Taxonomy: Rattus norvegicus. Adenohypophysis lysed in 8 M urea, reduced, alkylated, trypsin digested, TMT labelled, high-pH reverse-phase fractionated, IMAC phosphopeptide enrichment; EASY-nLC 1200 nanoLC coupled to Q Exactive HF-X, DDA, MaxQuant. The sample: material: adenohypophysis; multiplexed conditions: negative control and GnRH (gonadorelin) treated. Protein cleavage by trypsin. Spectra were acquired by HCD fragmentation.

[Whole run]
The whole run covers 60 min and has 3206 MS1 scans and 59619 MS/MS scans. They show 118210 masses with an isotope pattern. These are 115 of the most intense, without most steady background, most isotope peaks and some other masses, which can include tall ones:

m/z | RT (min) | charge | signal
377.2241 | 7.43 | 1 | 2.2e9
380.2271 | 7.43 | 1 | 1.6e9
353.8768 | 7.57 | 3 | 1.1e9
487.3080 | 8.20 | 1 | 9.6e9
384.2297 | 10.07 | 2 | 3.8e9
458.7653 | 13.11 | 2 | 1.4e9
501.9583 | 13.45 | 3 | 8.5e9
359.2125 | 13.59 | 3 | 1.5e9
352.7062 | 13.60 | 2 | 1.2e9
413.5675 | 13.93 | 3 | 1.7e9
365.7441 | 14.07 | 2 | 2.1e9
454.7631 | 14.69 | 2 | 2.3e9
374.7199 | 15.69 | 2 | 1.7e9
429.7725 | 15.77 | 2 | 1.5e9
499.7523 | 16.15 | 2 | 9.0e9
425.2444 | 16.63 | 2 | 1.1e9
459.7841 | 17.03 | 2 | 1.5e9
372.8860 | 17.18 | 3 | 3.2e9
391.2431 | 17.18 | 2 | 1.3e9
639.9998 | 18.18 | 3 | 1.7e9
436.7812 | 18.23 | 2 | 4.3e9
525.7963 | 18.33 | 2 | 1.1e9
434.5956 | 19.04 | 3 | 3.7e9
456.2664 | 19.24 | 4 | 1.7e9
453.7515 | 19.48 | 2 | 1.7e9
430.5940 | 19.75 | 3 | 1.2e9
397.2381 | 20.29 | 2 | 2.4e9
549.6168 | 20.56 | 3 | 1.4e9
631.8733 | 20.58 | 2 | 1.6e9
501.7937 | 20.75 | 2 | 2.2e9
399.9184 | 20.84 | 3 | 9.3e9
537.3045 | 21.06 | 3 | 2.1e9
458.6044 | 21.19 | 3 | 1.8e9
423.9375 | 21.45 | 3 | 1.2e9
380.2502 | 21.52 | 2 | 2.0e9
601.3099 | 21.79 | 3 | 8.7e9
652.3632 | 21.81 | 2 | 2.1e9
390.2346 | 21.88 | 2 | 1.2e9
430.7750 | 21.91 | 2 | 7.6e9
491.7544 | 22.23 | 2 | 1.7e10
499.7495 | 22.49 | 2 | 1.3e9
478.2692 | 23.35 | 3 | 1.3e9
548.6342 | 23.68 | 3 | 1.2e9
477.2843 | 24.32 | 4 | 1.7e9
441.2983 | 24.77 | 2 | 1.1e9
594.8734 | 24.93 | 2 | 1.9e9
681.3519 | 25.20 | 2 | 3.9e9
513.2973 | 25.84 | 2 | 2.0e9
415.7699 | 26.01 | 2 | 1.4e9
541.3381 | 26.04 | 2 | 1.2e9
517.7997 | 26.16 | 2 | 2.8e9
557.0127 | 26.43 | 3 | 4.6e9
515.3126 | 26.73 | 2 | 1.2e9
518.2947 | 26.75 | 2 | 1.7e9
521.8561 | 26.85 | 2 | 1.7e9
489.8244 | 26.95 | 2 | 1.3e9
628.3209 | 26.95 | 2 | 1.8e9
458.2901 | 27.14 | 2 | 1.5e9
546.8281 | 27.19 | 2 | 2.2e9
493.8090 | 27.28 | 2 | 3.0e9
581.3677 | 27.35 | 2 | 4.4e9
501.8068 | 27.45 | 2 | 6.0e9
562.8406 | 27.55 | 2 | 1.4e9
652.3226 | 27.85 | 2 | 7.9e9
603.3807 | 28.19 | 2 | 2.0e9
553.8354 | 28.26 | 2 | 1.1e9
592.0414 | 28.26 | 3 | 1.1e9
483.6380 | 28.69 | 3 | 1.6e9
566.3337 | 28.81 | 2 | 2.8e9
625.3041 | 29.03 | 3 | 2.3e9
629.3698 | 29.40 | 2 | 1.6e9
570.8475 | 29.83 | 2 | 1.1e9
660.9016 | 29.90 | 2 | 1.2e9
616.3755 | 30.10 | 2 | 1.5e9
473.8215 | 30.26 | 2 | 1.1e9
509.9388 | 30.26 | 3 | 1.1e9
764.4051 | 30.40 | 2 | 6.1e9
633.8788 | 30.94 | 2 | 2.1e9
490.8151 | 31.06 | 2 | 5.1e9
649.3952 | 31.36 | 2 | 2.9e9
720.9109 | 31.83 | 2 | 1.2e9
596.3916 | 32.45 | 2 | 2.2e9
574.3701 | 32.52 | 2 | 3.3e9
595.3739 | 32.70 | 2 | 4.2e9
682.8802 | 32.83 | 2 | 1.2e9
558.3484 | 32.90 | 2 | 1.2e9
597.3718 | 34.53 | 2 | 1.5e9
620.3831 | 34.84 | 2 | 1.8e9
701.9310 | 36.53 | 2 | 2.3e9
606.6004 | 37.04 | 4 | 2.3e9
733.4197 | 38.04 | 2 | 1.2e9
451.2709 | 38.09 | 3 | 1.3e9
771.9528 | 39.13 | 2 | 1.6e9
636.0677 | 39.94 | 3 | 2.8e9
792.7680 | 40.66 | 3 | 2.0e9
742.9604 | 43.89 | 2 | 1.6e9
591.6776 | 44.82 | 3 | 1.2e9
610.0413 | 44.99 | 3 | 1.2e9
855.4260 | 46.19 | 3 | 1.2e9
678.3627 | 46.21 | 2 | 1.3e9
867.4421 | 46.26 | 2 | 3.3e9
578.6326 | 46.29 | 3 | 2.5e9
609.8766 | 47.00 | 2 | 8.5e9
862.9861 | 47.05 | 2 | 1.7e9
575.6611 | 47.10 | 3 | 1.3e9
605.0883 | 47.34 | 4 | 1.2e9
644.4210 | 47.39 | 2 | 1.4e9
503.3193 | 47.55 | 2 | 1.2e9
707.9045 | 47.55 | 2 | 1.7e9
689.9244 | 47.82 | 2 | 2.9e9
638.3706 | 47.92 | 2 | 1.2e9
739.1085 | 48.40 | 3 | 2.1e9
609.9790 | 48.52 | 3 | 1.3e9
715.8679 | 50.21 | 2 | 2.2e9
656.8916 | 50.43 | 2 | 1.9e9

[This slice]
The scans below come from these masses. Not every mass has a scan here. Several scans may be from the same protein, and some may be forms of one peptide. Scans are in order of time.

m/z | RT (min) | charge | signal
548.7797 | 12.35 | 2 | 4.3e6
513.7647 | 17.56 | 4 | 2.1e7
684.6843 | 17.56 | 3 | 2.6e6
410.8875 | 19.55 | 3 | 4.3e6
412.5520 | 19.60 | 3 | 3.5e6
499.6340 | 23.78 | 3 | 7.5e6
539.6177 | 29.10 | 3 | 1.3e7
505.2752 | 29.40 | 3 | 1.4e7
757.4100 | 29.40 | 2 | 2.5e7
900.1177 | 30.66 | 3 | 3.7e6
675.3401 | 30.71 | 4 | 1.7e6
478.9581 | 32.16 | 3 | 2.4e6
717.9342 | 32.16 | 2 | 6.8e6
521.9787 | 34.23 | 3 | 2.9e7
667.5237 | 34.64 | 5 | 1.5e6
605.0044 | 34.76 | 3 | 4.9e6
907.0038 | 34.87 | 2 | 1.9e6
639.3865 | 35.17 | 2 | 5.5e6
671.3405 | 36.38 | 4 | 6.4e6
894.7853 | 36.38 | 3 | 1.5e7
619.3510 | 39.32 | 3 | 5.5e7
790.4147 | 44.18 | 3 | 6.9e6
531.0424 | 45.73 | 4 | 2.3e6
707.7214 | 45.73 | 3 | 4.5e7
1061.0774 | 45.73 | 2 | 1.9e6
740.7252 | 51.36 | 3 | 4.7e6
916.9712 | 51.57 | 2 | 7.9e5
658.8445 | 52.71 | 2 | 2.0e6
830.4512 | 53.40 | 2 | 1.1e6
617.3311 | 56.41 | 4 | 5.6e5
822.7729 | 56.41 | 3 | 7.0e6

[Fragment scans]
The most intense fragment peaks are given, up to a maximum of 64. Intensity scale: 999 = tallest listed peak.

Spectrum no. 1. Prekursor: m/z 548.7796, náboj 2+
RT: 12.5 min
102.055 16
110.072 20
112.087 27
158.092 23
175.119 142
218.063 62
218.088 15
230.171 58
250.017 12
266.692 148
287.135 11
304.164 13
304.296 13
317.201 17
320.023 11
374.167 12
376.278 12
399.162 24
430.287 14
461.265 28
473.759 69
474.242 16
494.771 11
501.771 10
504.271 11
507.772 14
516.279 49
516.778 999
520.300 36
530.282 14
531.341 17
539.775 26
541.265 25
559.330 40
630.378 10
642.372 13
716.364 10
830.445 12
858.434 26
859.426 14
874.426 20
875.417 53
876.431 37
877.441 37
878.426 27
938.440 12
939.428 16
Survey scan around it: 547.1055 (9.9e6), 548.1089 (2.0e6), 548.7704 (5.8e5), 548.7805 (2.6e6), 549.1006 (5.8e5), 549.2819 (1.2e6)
Annotated peaks:
- y1, 175.119
- y2, 304.164
- b1, 317.201
- b2, 430.287
- b3, 559.330
- y1-NH3, 158.092
- y2-NH3, 287.135
- y3-NH3, 374.167
- precursor-CH4SO++, 516.778
- precursor-H2O++, 539.775
- immonium E, 102.055
- immonium R-NH3, 112.087
- cleaved tag, 230.171
Candidate peptides:
  (tmt)-SLEM(ox)SER, probability 90%
From: cAMP-dependent protein kinase type II-alpha regulatory subunit (Prkar2a, P12368)

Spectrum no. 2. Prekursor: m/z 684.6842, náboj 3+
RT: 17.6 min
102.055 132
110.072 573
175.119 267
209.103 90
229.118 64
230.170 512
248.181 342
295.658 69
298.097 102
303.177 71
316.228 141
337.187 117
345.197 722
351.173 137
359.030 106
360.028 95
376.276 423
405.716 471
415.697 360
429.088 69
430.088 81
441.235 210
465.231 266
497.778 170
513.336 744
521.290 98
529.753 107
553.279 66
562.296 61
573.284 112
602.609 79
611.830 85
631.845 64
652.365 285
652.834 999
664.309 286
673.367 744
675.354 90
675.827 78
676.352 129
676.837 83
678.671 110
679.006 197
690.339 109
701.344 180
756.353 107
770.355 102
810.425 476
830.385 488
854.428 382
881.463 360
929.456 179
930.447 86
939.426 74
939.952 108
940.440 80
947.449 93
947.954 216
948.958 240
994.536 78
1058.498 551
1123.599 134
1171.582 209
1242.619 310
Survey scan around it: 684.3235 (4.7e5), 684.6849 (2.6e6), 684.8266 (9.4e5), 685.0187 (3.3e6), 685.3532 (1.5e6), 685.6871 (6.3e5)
Annotated peaks:
- y1, 376.276
- y2, 513.336
- y3, 673.367
- y3++, 337.187
- y4, 810.425
- y4++, 405.716
- y5, 881.463
- y5++, 441.235
- y6++, 497.778
- y7, 1123.599
- y7++, 562.296
- y8++, 611.830
- y9++, 676.352
- y13++, 854.428
- b1, 345.197
- b4, 573.284
- b5, 701.344
- b6, 830.385
- b7, 929.456
- b8, 1058.498
- b9, 1171.582
- b10, 1242.619
- b11++, 690.339
- b12++, 770.355
- precursor-NH3+++, 679.006
- int. AH, 209.103
- int. EV, 229.118
- int. HC(cam), 298.097
- immonium E, 102.055
- immonium H, 110.072
- cleaved tag, 230.170
Candidate peptides:
  (tmt)-N(deam)GGNQEVEIAHC(cam)HK(tmt), probability 99%
From: cAMP-dependent protein kinase type II-alpha regulatory subunit (Prkar2a, P12368)

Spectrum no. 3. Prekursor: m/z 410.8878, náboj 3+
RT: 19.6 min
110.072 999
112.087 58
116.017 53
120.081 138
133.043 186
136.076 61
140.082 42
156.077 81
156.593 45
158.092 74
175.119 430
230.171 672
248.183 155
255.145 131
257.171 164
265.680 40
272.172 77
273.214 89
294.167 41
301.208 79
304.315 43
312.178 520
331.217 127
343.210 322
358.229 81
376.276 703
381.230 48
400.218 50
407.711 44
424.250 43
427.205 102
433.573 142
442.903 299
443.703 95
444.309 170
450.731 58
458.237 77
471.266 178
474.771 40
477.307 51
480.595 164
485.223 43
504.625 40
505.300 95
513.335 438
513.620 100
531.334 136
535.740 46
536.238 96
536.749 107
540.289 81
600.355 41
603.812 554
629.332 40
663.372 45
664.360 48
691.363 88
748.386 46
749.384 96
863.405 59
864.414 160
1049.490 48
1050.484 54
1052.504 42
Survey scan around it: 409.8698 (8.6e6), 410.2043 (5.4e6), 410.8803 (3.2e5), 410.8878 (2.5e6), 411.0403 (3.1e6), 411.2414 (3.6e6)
Annotated peaks:
- y1, 175.119
- y2, 312.178
- y2++, 156.593
- y3, 427.205
- y4, 540.289
- b1, 331.217
- b3, 531.334
- b4, 691.363
- y1-NH3, 158.092
- y2-H2O, 294.167
- a4, 663.372
- immonium H, 110.072
- immonium R-NH3, 112.087
- immonium C(cam), 133.043
- cleaved tag, 230.171
Candidate peptides:
  (tmt)-TLSC(cam)LDHR, probability 99%
From: CUB domain containing protein 1 (Predicted) (Cdcp1, A6I4B4)

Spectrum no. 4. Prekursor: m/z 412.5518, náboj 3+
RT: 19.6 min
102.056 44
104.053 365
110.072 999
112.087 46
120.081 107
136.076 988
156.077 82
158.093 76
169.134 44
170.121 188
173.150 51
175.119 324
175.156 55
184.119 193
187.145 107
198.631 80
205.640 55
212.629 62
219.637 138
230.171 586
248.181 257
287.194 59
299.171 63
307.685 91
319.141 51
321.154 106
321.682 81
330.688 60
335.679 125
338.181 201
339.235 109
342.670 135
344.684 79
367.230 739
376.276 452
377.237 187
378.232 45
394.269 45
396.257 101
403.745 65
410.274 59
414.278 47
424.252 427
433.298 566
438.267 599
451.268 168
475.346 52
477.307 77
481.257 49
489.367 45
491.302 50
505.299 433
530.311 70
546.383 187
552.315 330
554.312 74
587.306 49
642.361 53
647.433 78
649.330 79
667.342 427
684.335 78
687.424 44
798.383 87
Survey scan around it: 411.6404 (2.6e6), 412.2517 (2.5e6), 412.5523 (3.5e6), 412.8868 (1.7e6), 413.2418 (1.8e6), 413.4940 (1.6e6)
Annotated peaks:
- y1, 175.119
- y2, 338.181
- y3, 451.268
- y4, 552.315
- y5, 667.342
- y6, 798.383
- b1, 367.230
- b1++, 184.119
- b2, 438.267
- b2++, 219.637
- b4, 684.335
- b4++, 342.670
- y1-NH3, 158.093
- y2-NH3, 321.154
- y5-H2O, 649.330
- a1, 339.235
- a2, 410.274
- immonium M, 104.053
- immonium H, 110.072
- immonium R-NH3, 112.087
- immonium Y, 136.076
- cleaved tag, 230.171
Candidate peptides:
  (tmt)-HAMDTLYR, probability 99%
From: Metastasis associated 1 family, member 3 (Mta3, A0A0G2JTK6)

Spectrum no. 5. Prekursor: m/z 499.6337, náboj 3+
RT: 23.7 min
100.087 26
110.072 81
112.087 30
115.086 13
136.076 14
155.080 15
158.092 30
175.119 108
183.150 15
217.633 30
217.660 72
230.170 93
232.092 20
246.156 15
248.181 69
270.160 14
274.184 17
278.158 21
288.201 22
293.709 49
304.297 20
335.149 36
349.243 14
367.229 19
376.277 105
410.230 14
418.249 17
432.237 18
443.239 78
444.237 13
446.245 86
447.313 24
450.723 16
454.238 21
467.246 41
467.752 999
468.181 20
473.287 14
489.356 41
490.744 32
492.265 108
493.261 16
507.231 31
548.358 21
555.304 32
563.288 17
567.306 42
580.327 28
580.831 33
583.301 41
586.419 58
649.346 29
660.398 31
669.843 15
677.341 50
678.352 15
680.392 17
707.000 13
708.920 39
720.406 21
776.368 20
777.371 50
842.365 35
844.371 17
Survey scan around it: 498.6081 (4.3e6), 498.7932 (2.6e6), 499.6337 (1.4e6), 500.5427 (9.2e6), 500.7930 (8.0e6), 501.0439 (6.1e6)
Annotated peaks:
- y1, 376.277
- y2, 489.356
- y3, 586.419
- y3++, 293.709
- b1, 367.229
- b3, 567.306
- b4, 680.392
- immonium H, 110.072
- cleaved tag, 230.170
Candidate peptides:
  (tmt)-HAELSGSPLK(tmt), probability 90%
From: Metastasis associated 1 family, member 3 (Mta3, A0A0G2JTK6)

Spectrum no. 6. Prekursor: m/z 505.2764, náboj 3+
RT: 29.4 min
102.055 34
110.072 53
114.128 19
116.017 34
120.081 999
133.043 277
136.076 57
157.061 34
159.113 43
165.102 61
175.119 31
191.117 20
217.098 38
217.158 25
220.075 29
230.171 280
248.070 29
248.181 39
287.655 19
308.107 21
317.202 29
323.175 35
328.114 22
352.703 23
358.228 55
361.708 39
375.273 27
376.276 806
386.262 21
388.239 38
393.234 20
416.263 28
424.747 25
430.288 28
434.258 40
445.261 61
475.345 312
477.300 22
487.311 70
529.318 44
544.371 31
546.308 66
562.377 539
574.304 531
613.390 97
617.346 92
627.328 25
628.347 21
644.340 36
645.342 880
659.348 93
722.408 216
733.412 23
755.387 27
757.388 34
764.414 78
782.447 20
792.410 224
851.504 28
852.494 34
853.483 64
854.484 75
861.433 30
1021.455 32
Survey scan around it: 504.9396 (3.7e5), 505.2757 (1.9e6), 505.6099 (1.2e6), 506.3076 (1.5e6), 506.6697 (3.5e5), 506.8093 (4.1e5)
Annotated peaks:
- y1, 376.276
- y2, 475.345
- y3, 562.377
- y4, 722.408
- y4++, 361.708
- b1, 317.202
- b2, 388.239
- b3, 445.261
- b4, 574.304
- b5, 645.342
- b6, 792.410
- y3-H2O, 544.371
- y4-H2O++, 352.703
- b5-H2O, 627.328
- b8-H2O, 1021.455
- a4, 546.308
- a5, 617.346
- a6, 764.414
- int. C(cam)S-CO, 220.075
- int. C(cam)S, 248.070
- int. FC(cam), 308.107
- immonium E, 102.055
- immonium F, 120.081
- immonium C(cam), 133.043
- cleaved tag, 230.171
Candidate peptides:
  (tmt)-SAGEAFC(cam)SVK(tmt), probability 99%
From: Interferon gamma inducible protein, isoform CRA_a (Ifi47, A6HDU9)

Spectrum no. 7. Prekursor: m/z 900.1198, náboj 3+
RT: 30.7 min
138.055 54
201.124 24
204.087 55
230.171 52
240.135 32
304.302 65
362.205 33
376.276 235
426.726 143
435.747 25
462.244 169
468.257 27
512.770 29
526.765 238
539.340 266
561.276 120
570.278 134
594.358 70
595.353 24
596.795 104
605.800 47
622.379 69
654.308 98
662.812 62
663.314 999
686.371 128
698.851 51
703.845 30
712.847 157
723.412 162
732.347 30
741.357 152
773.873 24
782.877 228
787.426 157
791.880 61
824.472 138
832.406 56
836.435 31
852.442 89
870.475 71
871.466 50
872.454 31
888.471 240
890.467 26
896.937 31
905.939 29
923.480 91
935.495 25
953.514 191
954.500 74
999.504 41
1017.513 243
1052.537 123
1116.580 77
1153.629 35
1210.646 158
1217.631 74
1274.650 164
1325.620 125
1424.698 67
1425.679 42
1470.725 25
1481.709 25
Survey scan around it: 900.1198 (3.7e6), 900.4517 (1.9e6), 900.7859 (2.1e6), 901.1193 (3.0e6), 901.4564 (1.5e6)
Annotated peaks:
- y1, 376.276
- y2, 539.340
- y3, 686.371
- y4, 787.426
- y5, 888.471
- y6, 1017.513
- y7, 1116.580
- y8, 1217.631
- y9, 1274.650
- b4, 594.358
- b5++, 362.205
- b6, 852.442
- b6++, 426.726
- b7, 923.480
- b7++, 462.244
- b8++, 526.765
- b9++, 570.278
- b10++, 605.800
- b11, 1325.620
- b11++, 663.314
- b12, 1424.698
- b12++, 712.847
- b13, 1481.709
- b13++, 741.357
- b14++, 791.880
- b16++, 905.939
- y3-CH4SO, 622.379
- y5-CH4SO, 824.472
- y6-CH4SO, 953.514
- y6-H2O, 999.504
- y8-CH4SO, 1153.629
- y9-CH4SO, 1210.646
- y11-H2O, 1470.725
- b9-H2O++, 561.276
- b10-H2O++, 596.795
- b11-H2O++, 654.308
- b12-H2O++, 703.845
- b13-H2O++, 732.347
- b14-H2O++, 782.877
- b15-H2O++, 832.406
- b16-H2O++, 896.937
- int. TV, 201.124
- cleaved tag, 230.171
Candidate peptides:
  (tmt)-GLGHEEAESADVGTVETTM(ox)YK(tmt), probability 99%
From: Interferon gamma inducible protein, isoform CRA_a (Ifi47, A6HDU9)

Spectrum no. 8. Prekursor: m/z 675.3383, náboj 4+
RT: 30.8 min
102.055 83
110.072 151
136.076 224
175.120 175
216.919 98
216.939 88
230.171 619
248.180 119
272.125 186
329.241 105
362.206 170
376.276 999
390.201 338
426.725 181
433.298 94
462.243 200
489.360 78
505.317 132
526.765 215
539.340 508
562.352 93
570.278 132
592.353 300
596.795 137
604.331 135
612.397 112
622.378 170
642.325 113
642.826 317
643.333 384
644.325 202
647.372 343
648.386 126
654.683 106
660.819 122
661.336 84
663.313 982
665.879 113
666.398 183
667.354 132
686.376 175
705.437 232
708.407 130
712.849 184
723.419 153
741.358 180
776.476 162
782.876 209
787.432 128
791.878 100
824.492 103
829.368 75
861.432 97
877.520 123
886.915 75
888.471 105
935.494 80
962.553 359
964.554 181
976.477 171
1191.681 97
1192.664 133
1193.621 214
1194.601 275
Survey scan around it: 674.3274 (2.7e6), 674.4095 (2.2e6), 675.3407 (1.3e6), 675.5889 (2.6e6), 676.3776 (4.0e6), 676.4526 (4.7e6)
The same neutral mass as scan 7, at another charge and at about the same time. The peaks in common include that scan's b11++, b12++, b13++, b14++, y1, y2, y3 and y5.
Annotated peaks:
- y1, 376.276
- y2, 539.340
- y3, 686.376
- y5, 888.471
- b5++, 362.206
- b6++, 426.725
- b7++, 462.243
- b8++, 526.765
- b9++, 570.278
- b11++, 663.313
- b12++, 712.849
- b13++, 741.358
- b14++, 791.878
- y3-CH4SO, 622.378
- b10-H2O++, 596.795
- b14-H2O++, 782.876
- int. DVG, 272.125
- immonium E, 102.055
- immonium H, 110.072
- immonium Y, 136.076
- cleaved tag, 230.171
Candidate peptides:
  (tmt)-GLGHEEAESADVGTVETTM(ox)YK(tmt), probability 99%
From: Interferon gamma inducible protein, isoform CRA_a (Ifi47, A6HDU9)

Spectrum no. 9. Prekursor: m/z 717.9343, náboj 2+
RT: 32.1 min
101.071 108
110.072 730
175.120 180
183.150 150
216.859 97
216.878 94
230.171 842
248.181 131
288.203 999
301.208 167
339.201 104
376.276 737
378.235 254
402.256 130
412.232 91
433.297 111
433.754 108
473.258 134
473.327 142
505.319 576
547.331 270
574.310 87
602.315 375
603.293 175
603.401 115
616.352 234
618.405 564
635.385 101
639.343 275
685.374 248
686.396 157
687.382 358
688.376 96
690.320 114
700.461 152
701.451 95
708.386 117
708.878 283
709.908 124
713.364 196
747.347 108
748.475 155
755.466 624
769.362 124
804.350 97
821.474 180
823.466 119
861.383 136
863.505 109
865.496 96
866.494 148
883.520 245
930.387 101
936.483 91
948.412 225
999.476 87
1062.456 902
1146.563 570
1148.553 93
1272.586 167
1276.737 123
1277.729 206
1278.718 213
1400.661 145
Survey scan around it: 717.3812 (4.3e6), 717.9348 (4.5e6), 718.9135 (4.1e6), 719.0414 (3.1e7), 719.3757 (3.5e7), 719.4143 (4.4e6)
Annotated peaks:
- y1, 376.276
- y4, 635.385
- y5, 748.475
- y6, 863.505
- b1, 301.208
- b2, 402.256
- b5, 687.382
- y3-NH3, 547.331
- cleaved tag, 230.171
Candidate peptides:
  (tmt)-ATAVDIATSK(tmt), probability 90%
From: Heat shock 70 kDa protein 12A (Hspa12a, A0A8I6A691)

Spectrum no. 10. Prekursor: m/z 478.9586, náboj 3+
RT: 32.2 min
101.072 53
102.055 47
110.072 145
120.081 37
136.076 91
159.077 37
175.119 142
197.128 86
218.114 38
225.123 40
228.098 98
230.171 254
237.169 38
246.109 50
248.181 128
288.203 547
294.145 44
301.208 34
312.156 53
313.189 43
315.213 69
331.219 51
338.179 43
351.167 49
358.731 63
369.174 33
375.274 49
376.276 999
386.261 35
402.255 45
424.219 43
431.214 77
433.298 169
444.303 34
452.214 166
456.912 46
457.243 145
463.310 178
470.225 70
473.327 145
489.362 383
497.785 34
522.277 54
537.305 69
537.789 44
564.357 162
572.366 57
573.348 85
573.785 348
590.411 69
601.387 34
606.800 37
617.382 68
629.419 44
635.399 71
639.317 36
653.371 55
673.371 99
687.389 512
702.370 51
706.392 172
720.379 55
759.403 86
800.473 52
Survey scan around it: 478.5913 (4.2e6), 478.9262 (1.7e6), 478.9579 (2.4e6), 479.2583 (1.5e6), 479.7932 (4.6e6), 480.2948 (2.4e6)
The same neutral mass as scan 9, in a different charge state and at about the same time. Shared peaks include scan 9's b1, b2, b5, y1 and y4.
Annotated peaks:
- y1, 376.276
- y2, 463.310
- y3, 564.357
- y4, 635.399
- b1, 301.208
- b2, 402.255
- b4, 572.366
- b5, 687.389
- b6, 800.473
- y4-H2O, 617.382
- cleaved tag, 230.171
Candidate peptides:
  (tmt)-ATAVDIATSK(tmt), probability 99%
From: Heat shock 70 kDa protein 12A (Hspa12a, A0A8I6A691)

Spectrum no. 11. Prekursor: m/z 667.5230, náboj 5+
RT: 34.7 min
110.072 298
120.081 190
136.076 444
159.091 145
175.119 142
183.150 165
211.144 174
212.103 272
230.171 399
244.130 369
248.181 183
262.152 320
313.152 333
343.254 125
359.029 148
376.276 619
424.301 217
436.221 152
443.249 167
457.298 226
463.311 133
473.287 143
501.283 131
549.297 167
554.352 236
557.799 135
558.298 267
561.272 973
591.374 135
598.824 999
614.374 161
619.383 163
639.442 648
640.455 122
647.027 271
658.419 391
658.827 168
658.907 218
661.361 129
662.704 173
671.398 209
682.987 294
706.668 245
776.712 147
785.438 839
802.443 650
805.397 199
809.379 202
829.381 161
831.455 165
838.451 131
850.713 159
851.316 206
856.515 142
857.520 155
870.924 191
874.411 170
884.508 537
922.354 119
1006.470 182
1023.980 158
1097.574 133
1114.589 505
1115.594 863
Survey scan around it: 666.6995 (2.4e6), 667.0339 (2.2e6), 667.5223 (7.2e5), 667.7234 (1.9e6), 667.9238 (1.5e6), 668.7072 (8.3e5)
Annotated peaks:
- y1, 376.276
- y2, 463.311
- y3, 591.374
- y8++, 598.824
- y16++, 1023.980
- y16+++, 682.987
- y17+++, 706.668
- y19+++, 776.712
- b3, 561.272
- b5, 805.397
- b7, 1006.470
- b6-H2O, 874.411
- immonium H, 110.072
- immonium F, 120.081
- cleaved tag, 230.171
Candidate peptides:
  (tmt)-DSEPFSNPLAPDGHDVDDPHSFHQSK(tmt), probability 90%
From: Protein Red (Ik, Q66HG8)

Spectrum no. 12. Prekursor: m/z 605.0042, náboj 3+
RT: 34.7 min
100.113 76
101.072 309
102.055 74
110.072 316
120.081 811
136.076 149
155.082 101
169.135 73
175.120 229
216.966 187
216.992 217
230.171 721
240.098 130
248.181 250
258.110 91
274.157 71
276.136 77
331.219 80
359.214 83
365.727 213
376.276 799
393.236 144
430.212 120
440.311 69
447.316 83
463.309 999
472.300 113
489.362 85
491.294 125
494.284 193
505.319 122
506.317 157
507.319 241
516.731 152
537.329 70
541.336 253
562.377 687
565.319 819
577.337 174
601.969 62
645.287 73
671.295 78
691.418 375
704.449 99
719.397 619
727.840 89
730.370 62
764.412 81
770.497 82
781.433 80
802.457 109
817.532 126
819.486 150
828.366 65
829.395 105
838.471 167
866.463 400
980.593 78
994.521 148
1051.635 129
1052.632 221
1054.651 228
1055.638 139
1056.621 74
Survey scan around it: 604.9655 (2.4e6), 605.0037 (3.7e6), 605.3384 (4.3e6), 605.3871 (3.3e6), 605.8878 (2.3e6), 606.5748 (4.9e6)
Annotated peaks:
- y1, 376.276
- y2, 463.309
- y3, 562.377
- y4, 691.418
- y5, 819.486
- b1, 331.219
- b2, 494.284
- b3, 565.319
- b5, 719.397
- b6, 866.463
- b7, 994.521
- y5-NH3, 802.457
- a3, 537.329
- a6, 838.471
- int. PG, 155.082
- int. QE-H2O, 240.098
- int. QE, 258.110
- int. FQ, 276.136
- int. PGFQ, 430.212
- immonium Q, 101.072
- immonium E, 102.055
- immonium F, 120.081
- immonium Y, 136.076
- cleaved tag, 230.171
Candidate peptides:
  (tmt)-TYAPGFQQEVSK(tmt), probability 99%
From: CUB domain containing protein 1 (Predicted) (Cdcp1, A6I4B4)

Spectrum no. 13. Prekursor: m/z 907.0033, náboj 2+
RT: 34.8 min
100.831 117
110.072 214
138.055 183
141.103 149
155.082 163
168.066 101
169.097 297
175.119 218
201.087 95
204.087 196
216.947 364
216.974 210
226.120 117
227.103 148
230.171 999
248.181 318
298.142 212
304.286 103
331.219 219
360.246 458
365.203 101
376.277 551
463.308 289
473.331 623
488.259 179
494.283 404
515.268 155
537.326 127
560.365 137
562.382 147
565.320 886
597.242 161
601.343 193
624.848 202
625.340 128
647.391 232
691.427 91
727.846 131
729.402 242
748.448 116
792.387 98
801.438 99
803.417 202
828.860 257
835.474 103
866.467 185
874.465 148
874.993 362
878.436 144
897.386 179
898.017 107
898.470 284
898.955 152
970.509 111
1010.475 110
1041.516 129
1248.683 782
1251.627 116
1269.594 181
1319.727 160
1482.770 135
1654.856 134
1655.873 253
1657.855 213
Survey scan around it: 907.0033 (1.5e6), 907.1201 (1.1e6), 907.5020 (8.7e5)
The same neutral mass as scan 12, at another charge and at about the same time. Shared peaks include that scan's b1, b2, b3, b6, y1, y2, y3 and y4.
Annotated peaks:
- y1, 376.277
- y2, 463.308
- y3, 562.382
- y4, 691.427
- y9, 1248.683
- y9++, 624.848
- y10, 1319.727
- y11, 1482.770
- b1, 331.219
- b2, 494.283
- b3, 565.320
- b6, 866.467
- b9, 1251.627
- a3, 537.326
- int. APG, 226.120
- cleaved tag, 230.171
Candidate peptides:
  (tmt)-TYAPGFQQEVSK(tmt), probability 99%
From: CUB domain containing protein 1 (Predicted) (Cdcp1, A6I4B4)

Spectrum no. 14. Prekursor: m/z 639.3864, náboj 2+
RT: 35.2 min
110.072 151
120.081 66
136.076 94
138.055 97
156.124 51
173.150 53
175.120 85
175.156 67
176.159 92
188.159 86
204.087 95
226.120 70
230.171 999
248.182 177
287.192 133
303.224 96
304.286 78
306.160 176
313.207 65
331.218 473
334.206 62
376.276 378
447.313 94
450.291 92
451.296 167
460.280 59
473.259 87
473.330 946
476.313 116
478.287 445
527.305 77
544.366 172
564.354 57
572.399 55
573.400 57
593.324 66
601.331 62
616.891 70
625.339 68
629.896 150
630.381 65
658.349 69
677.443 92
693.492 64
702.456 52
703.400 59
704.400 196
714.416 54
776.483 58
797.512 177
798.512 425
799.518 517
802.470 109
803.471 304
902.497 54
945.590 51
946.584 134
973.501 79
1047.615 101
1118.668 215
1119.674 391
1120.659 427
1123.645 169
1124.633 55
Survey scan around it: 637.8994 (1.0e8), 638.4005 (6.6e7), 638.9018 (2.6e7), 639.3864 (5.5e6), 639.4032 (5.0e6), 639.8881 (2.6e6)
Annotated peaks: no ion series assigned
Candidate peptides: unidentified

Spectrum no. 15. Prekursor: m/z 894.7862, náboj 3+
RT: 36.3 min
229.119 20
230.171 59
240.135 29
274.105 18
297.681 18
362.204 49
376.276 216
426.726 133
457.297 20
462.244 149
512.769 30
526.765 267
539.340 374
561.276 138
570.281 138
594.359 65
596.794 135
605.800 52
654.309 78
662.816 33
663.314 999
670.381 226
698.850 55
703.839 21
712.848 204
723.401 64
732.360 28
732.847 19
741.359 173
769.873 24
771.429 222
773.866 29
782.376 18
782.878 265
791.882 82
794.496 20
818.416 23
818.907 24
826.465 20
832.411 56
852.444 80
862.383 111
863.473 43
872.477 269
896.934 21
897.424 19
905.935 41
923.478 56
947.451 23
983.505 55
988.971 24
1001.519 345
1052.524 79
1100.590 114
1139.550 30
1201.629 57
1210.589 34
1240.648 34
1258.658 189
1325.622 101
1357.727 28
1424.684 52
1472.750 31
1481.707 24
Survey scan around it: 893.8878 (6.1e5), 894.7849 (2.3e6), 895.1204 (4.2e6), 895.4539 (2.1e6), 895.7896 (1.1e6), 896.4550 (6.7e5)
Against scan 8, this peptide measures about 15.99 Da lighter. Shared peaks include that scan's b8++, b9++, b11++, b12++, b13++, b14++, y1 and y2. Shifted by that mass: that scan's y3 to 670.381, y5 to 872.477.
Annotated peaks:
- y1, 376.276
- y2, 539.340
- y3, 670.381
- y4, 771.429
- y5, 872.477
- y6, 1001.519
- y7, 1100.590
- y8, 1201.629
- y9, 1258.658
- y10, 1357.727
- y11, 1472.750
- b3, 457.297
- b4, 594.359
- b4++, 297.681
- b5, 723.401
- b5++, 362.204
- b6, 852.444
- b6++, 426.726
- b7, 923.478
- b7++, 462.244
- b8, 1052.524
- b8++, 526.765
- b9, 1139.550
- b9++, 570.281
- b10, 1210.589
- b10++, 605.800
- b11, 1325.622
- b11++, 663.314
- b12, 1424.684
- b12++, 712.848
- b13, 1481.707
- b13++, 741.359
- b14++, 791.882
- b16++, 905.935
- y6-H2O, 983.505
- y9-H2O, 1240.648
- b9-H2O++, 561.276
- b10-H2O++, 596.794
- b11-H2O++, 654.309
- b12-H2O++, 703.839
- b13-H2O++, 732.360
- b14-H2O++, 782.878
- b15-H2O++, 832.411
- b16-H2O++, 896.934
- b17-H2O++, 947.451
- int. VE, 229.119
- int. SAD, 274.105
- cleaved tag, 230.171
Candidate peptides:
  (tmt)-GLGHEEAESADVGTVETTMYK(tmt), probability 99%
From: Interferon gamma inducible protein, isoform CRA_a (Ifi47, A6HDU9)

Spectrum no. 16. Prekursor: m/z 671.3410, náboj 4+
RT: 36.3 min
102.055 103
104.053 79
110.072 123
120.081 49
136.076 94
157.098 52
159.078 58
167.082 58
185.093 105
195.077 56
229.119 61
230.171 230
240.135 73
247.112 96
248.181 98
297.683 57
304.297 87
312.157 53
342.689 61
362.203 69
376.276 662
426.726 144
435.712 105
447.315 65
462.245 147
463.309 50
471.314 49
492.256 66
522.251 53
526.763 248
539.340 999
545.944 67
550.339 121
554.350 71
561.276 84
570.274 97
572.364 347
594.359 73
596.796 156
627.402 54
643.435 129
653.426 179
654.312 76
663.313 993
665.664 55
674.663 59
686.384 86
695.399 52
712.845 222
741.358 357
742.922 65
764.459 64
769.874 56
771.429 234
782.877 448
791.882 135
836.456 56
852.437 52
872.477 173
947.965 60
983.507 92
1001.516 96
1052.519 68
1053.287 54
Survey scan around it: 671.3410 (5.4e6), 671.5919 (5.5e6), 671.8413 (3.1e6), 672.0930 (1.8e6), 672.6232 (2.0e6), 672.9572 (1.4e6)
Same neutral mass as scan 15, at another charge and at about the same time. Shared peaks include that scan's b12++, b13++, b14++, y1, y2, y4, y5 and y6.
Annotated peaks:
- y1, 376.276
- y2, 539.340
- y4, 771.429
- y5, 872.477
- y6, 1001.516
- b4, 594.359
- b4++, 297.683
- b5++, 362.203
- b6, 852.437
- b6++, 426.726
- b7++, 462.245
- b8, 1052.519
- b8++, 526.763
- b9++, 570.274
- b11++, 663.313
- b12++, 712.845
- b13++, 741.358
- b14++, 791.882
- y6-H2O, 983.507
- y6-H2O++, 492.256
- b9-H2O++, 561.276
- b10-H2O++, 596.796
- b11-H2O++, 654.312
- b14-H2O++, 782.877
- int. VG, 157.098
- int. SA, 159.078
- int. VE, 229.119
- immonium E, 102.055
- immonium M, 104.053
- immonium H, 110.072
- immonium Y, 136.076
- cleaved tag, 230.171
Candidate peptides:
  (tmt)-GLGHEEAESADVGTVETTMYK(tmt), probability 99%
From: Interferon gamma inducible protein, isoform CRA_a (Ifi47, A6HDU9)

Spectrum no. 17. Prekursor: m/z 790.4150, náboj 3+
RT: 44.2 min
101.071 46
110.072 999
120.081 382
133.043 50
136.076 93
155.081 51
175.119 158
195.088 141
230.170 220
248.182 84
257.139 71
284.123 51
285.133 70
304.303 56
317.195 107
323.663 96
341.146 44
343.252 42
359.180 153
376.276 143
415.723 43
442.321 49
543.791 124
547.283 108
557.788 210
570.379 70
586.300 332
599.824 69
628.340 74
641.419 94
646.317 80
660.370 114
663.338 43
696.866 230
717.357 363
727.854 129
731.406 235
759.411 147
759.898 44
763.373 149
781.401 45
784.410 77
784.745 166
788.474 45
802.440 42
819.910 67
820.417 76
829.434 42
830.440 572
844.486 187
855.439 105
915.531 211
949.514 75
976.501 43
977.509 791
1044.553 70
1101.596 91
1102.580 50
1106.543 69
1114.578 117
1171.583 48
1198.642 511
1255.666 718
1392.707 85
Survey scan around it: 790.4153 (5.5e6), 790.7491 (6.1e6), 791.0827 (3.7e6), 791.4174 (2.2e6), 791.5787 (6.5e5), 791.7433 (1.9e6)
Annotated peaks:
- y1, 175.119
- y3, 317.195
- y5, 547.283
- y6, 660.370
- y7, 731.406
- y8, 844.486
- y9, 915.531
- y10, 1044.553
- y11, 1101.596
- y12, 1198.642
- y12++, 599.824
- y13, 1255.666
- y13++, 628.340
- y14, 1392.707
- y14++, 696.866
- b3, 646.317
- b4, 717.357
- b5, 830.440
- b6, 977.509
- b7, 1114.578
- b7++, 557.788
- b8, 1171.583
- b8++, 586.300
- b10++, 663.338
- b11++, 727.854
- b12++, 763.373
- b13++, 819.910
- b14++, 855.439
- a5, 802.440
- a6, 949.514
- precursor-H2O+++, 784.410
- precursor-NH3+++, 784.745
- int. GP, 155.081
- int. HG, 195.088
- int. FH-CO, 257.139
- int. PGE, 284.123
- int. FH, 285.133
- int. GPGE, 341.146
- immonium Q, 101.071
- immonium H, 110.072
- immonium F, 120.081
- immonium C(cam), 133.043
- cleaved tag, 230.170
- b13++ isotope, 820.417
Candidate peptides:
  (tmt)-C(cam)QQALFHGPGEALALTEAAR, probability 99%
From: 40-kDa huntingtin-associated protein (F8a1, M0RDU0)

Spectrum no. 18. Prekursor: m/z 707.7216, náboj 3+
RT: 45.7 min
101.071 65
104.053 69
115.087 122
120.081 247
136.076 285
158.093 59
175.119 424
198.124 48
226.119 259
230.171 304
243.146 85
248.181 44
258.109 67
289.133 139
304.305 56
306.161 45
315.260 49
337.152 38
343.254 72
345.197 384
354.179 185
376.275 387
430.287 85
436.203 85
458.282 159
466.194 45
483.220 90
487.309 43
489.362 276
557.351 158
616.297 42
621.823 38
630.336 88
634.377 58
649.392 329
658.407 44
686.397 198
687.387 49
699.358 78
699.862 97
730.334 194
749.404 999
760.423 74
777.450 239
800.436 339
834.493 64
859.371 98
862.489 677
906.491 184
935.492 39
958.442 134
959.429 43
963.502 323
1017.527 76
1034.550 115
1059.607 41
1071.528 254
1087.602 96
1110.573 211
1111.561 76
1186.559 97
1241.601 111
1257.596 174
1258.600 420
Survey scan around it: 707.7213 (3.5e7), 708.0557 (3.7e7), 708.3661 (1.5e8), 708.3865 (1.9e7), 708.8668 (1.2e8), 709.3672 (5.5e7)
Annotated peaks:
- y1, 376.275
- y2, 489.362
- y3, 649.392
- y4, 777.450
- y5, 906.491
- y6, 1034.550
- y8++, 630.336
- b1, 343.254
- b2, 430.287
- b3, 487.309
- b4, 634.377
- b5, 749.404
- b6, 862.489
- b8, 1087.602
- y4-NH3, 760.423
- y6-NH3, 1017.527
- y8-NH3++, 621.823
- a1, 315.260
- a6, 834.493
- a8, 1059.607
- int. PQQ, 354.179
- int. PQQE, 483.220
- immonium Q, 101.071
- immonium F, 120.081
- cleaved tag, 230.171
Candidate peptides:
  (tmt)-ISGFDLPQQEQC(cam)LK(tmt), probability 99%
From: Interferon gamma inducible protein, isoform CRA_a (Ifi47, A6HDU9)

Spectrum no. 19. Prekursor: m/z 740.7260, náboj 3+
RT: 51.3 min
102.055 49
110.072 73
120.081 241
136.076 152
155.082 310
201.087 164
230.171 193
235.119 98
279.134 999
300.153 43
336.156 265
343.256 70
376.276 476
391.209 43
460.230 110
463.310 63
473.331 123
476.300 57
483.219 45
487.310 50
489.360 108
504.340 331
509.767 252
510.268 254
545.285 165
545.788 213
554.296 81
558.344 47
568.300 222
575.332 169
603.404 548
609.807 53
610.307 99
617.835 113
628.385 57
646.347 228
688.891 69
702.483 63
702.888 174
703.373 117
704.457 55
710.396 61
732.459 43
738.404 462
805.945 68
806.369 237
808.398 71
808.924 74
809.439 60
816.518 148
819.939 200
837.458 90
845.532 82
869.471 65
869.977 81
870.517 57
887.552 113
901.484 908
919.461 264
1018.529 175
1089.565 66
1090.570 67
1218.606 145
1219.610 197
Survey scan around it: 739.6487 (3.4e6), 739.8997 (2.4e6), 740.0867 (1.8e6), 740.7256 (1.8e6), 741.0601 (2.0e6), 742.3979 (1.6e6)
Annotated peaks:
- y2, 279.134
- y3, 336.156
- y4, 483.219
- b1, 343.256
- b3, 558.344
- b6, 901.484
- b8++, 568.300
- b9++, 617.835
- b10++, 646.347
- b11++, 702.888
- b12++, 738.404
- b13++, 819.939
- b14++, 869.471
- int. PHVG, 391.209
- int. PHVGLA, 575.332
- immonium E, 102.055
- immonium H, 110.072
- immonium F, 120.081
- immonium Y, 136.076
- cleaved tag, 230.171
- b14++ isotope, 869.977
Candidate peptides:
  (tmt)-ISQVEDPHVGLAYVFGPY, probability 99%
From: Collagen alpha-1(XVIII) chain (Col18a1, A0A8I6GLR1)

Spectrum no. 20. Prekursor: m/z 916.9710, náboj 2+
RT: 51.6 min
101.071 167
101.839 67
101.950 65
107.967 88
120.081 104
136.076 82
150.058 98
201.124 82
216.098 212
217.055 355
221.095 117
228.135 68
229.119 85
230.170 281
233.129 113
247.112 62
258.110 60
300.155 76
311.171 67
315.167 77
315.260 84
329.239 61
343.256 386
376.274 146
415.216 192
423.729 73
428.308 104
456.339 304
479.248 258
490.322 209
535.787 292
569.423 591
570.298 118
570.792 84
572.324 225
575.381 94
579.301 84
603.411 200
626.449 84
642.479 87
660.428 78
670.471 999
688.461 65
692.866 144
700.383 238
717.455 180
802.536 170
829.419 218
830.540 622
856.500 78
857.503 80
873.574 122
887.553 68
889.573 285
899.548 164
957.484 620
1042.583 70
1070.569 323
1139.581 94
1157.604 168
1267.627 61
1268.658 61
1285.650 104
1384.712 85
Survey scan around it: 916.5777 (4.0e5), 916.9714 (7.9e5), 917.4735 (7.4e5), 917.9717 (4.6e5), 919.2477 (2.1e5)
Annotated peaks:
- y1, 150.058
- y2, 221.095
- b3, 572.324
- b4, 700.383
- b5, 829.419
- b6, 957.484
- b7, 1070.569
- b8, 1157.604
- b9, 1285.650
- b8-H2O, 1139.581
- int. LDA, 300.155
- int. SQV, 315.167
- immonium Q, 101.071
- cleaved tag, 230.170
Candidate peptides:
  (tmt)-NLDQEQLSQVLDAM, probability 98%
From: cAMP-dependent protein kinase type II-alpha regulatory subunit (Prkar2a, P12368)

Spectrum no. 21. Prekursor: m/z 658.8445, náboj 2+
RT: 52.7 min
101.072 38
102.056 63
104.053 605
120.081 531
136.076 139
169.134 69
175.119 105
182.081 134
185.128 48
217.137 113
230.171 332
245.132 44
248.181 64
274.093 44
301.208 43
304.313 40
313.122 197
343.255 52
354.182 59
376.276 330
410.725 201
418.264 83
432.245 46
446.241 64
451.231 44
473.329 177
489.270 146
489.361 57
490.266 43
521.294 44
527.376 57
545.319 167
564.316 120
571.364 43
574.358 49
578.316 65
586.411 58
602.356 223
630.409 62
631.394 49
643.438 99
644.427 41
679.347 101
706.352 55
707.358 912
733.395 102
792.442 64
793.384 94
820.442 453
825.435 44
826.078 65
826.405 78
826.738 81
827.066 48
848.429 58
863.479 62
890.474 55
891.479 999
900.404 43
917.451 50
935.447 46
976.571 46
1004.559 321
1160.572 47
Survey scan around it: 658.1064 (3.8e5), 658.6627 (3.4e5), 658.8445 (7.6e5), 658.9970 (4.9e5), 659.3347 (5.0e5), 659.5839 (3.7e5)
Annotated peaks:
- y1, 182.081
- y2, 313.122
- b3, 521.294
- b4, 578.316
- b5, 707.358
- b6, 820.442
- b7, 891.479
- b8, 1004.559
- a6, 792.442
- a7, 863.479
- a8, 976.571
- int. LA, 185.128
- int. LM-CO, 217.137
- int. LM, 245.132
- immonium E, 102.056
- immonium M, 104.053
- immonium F, 120.081
- immonium Y, 136.076
- cleaved tag, 230.171
Candidate peptides:
  (tmt)-GSFGELALMY, probability 99%
From: cAMP-dependent protein kinase type II-alpha regulatory subunit (Prkar2a, P12368) (or a close relative)

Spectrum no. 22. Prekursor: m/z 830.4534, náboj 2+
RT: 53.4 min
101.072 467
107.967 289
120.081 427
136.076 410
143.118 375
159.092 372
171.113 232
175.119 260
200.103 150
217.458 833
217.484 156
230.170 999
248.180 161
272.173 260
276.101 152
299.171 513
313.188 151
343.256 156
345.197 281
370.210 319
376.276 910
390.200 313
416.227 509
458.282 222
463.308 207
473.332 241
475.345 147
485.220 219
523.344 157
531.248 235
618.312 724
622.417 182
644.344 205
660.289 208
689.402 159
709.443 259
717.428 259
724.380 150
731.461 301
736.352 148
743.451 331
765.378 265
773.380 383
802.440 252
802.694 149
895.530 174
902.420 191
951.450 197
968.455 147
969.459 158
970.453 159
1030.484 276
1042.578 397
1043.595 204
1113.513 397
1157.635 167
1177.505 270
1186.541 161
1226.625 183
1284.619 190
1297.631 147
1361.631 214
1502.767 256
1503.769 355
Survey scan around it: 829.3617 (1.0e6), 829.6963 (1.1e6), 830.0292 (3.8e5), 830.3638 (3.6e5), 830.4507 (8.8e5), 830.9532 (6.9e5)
Annotated peaks:
- y1, 376.276
- y2, 475.345
- y3, 622.417
- y4, 709.443
- y5, 895.530
- y6, 1042.578
- y7, 1157.635
- b1, 390.200
- b3, 618.312
- b4, 765.378
- b5, 951.450
- b8, 1284.619
- immonium F, 120.081
- immonium W, 159.092
- cleaved tag, 230.170
Candidate peptides:
  (tmt)-C(cam)LDFWSFVK(tmt), probability 99%
From: Interferon gamma inducible protein, isoform CRA_a (Ifi47, A6HDU9)

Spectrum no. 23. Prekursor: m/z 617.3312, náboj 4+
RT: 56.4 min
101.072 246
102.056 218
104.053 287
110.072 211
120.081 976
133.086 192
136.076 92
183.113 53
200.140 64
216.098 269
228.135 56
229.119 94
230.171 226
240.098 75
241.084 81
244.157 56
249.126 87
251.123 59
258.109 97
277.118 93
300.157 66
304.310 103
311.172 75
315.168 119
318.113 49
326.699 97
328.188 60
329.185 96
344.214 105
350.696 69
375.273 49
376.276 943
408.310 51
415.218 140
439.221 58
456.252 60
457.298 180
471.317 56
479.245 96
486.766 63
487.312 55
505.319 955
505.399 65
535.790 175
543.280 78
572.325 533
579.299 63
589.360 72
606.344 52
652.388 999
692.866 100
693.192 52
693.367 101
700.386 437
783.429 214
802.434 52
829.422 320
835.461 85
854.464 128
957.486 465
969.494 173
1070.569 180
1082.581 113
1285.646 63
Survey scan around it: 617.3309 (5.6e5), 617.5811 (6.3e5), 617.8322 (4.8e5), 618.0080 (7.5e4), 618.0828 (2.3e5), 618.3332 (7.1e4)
Against scan 20, this peptide measures about 633.37 Da heavier. Recurring here: that scan's b3, b4, b5, b6 and b7. Moved by the same mass: scan 20's y1 to 783.429 (y4 here), y2 to 854.464 (y5 here).
Annotated peaks:
- y1, 376.276
- y2, 505.319
- y3, 652.388
- y3++, 326.699
- y4, 783.429
- y5, 854.464
- y6, 969.494
- y7, 1082.581
- b1, 344.214
- b2, 457.298
- b3, 572.325
- b4, 700.386
- b5, 829.422
- b6, 957.486
- b7, 1070.569
- y2-H2O, 487.312
- y2-H2O++, 244.157
- int. QV-CO, 200.140
- int. SQ, 216.098
- int. QV, 228.135
- int. LD, 229.119
- int. QE-H2O, 240.098
- int. FE-CO, 249.126
- int. QE, 258.109
- int. FE, 277.118
- int. LDA, 300.157
- int. QLS-H2O, 311.172
- int. SQV, 315.168
- int. DAM, 318.113
- int. VLD, 328.188
- int. QLS, 329.185
- immonium Q, 101.072
- immonium E, 102.056
- immonium M, 104.053
- immonium F, 120.081
- cleaved tag, 230.171
Candidate peptides:
  (tmt)-NLDQEQLSQVLDAMFEK(tmt), probability 99%
From: cAMP-dependent protein kinase type II-alpha regulatory subunit (Prkar2a, P12368)

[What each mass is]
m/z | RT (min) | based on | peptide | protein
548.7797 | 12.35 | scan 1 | (tmt)-SLEM(ox)SER | Prkar2a
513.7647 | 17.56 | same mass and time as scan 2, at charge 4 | (tmt)-N(deam)GGNQEVEIAHC(cam)HK(tmt) | Prkar2a
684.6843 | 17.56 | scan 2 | (tmt)-N(deam)GGNQEVEIAHC(cam)HK(tmt) | Prkar2a
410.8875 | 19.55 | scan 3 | (tmt)-TLSC(cam)LDHR | Cdcp1
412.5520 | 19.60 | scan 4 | (tmt)-HAMDTLYR | Mta3
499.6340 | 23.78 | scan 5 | (tmt)-HAELSGSPLK(tmt) | Mta3
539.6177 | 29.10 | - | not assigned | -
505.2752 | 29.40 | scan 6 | (tmt)-SAGEAFC(cam)SVK(tmt) | Ifi47
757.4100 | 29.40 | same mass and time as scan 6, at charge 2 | (tmt)-SAGEAFC(cam)SVK(tmt) | Ifi47
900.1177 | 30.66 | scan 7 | (tmt)-GLGHEEAESADVGTVETTM(ox)YK(tmt) | Ifi47
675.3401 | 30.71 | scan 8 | (tmt)-GLGHEEAESADVGTVETTM(ox)YK(tmt) | Ifi47
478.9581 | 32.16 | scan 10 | (tmt)-ATAVDIATSK(tmt) | Hspa12a
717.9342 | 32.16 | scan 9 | (tmt)-ATAVDIATSK(tmt) | Hspa12a
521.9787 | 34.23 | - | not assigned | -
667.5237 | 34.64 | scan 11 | (tmt)-DSEPFSNPLAPDGHDVDDPHSFHQSK(tmt) | Ik
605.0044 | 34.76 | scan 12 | (tmt)-TYAPGFQQEVSK(tmt) | Cdcp1
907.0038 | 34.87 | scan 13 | (tmt)-TYAPGFQQEVSK(tmt) | Cdcp1
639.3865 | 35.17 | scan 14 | not assigned | -
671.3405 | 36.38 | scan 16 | (tmt)-GLGHEEAESADVGTVETTMYK(tmt) | Ifi47
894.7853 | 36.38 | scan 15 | (tmt)-GLGHEEAESADVGTVETTMYK(tmt) | Ifi47
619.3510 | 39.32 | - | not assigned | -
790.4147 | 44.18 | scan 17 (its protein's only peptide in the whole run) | (tmt)-C(cam)QQALFHGPGEALALTEAAR | F8a1 (rests on one peptide)
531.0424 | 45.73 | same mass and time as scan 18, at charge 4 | (tmt)-ISGFDLPQQEQC(cam)LK(tmt) | Ifi47
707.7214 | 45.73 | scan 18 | (tmt)-ISGFDLPQQEQC(cam)LK(tmt) | Ifi47
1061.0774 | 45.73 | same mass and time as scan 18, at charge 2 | (tmt)-ISGFDLPQQEQC(cam)LK(tmt) | Ifi47
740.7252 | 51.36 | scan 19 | (tmt)-ISQVEDPHVGLAYVFGPY | Col18a1
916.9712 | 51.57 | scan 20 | (tmt)-NLDQEQLSQVLDAM | Prkar2a
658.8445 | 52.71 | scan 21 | (tmt)-GSFGELALMY | Prkar2a (or a close relative)
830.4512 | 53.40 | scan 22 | (tmt)-C(cam)LDFWSFVK(tmt) | Ifi47
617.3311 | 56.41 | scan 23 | (tmt)-NLDQEQLSQVLDAMFEK(tmt) | Prkar2a
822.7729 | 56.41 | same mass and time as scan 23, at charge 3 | (tmt)-NLDQEQLSQVLDAMFEK(tmt) | Prkar2a

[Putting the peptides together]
- Scans 1, 2, 20, 21 and 23: 5 peptides of cAMP-dependent protein kinase type II-alpha regulatory subunit (Prkar2a, P12368). These scans cover residues 139-155, 201-210, 261-267 and 316-329 of its 401 residues. 1 of the peptides could also come from a close relative.
- Scans 3, 12 and 13: 2 peptides of CUB domain containing protein 1 (Predicted) (Cdcp1, A6I4B4). These scans cover residues 414-421 and 519-530 of its 833 residues.
- Scans 4 and 5: 2 peptides of Metastasis associated 1 family, member 3 (Mta3, A0A0G2JTK6). These scans cover residues 236-243 and 512-521 of its 637 residues.
- Scans 6, 7, 8, 15, 16, 18 and 22: 4 peptides of Interferon gamma inducible protein, isoform CRA_a (Ifi47, A6HDU9). These scans cover residues 108-128, 318-331, 364-372 and 382-391 of its 432 residues.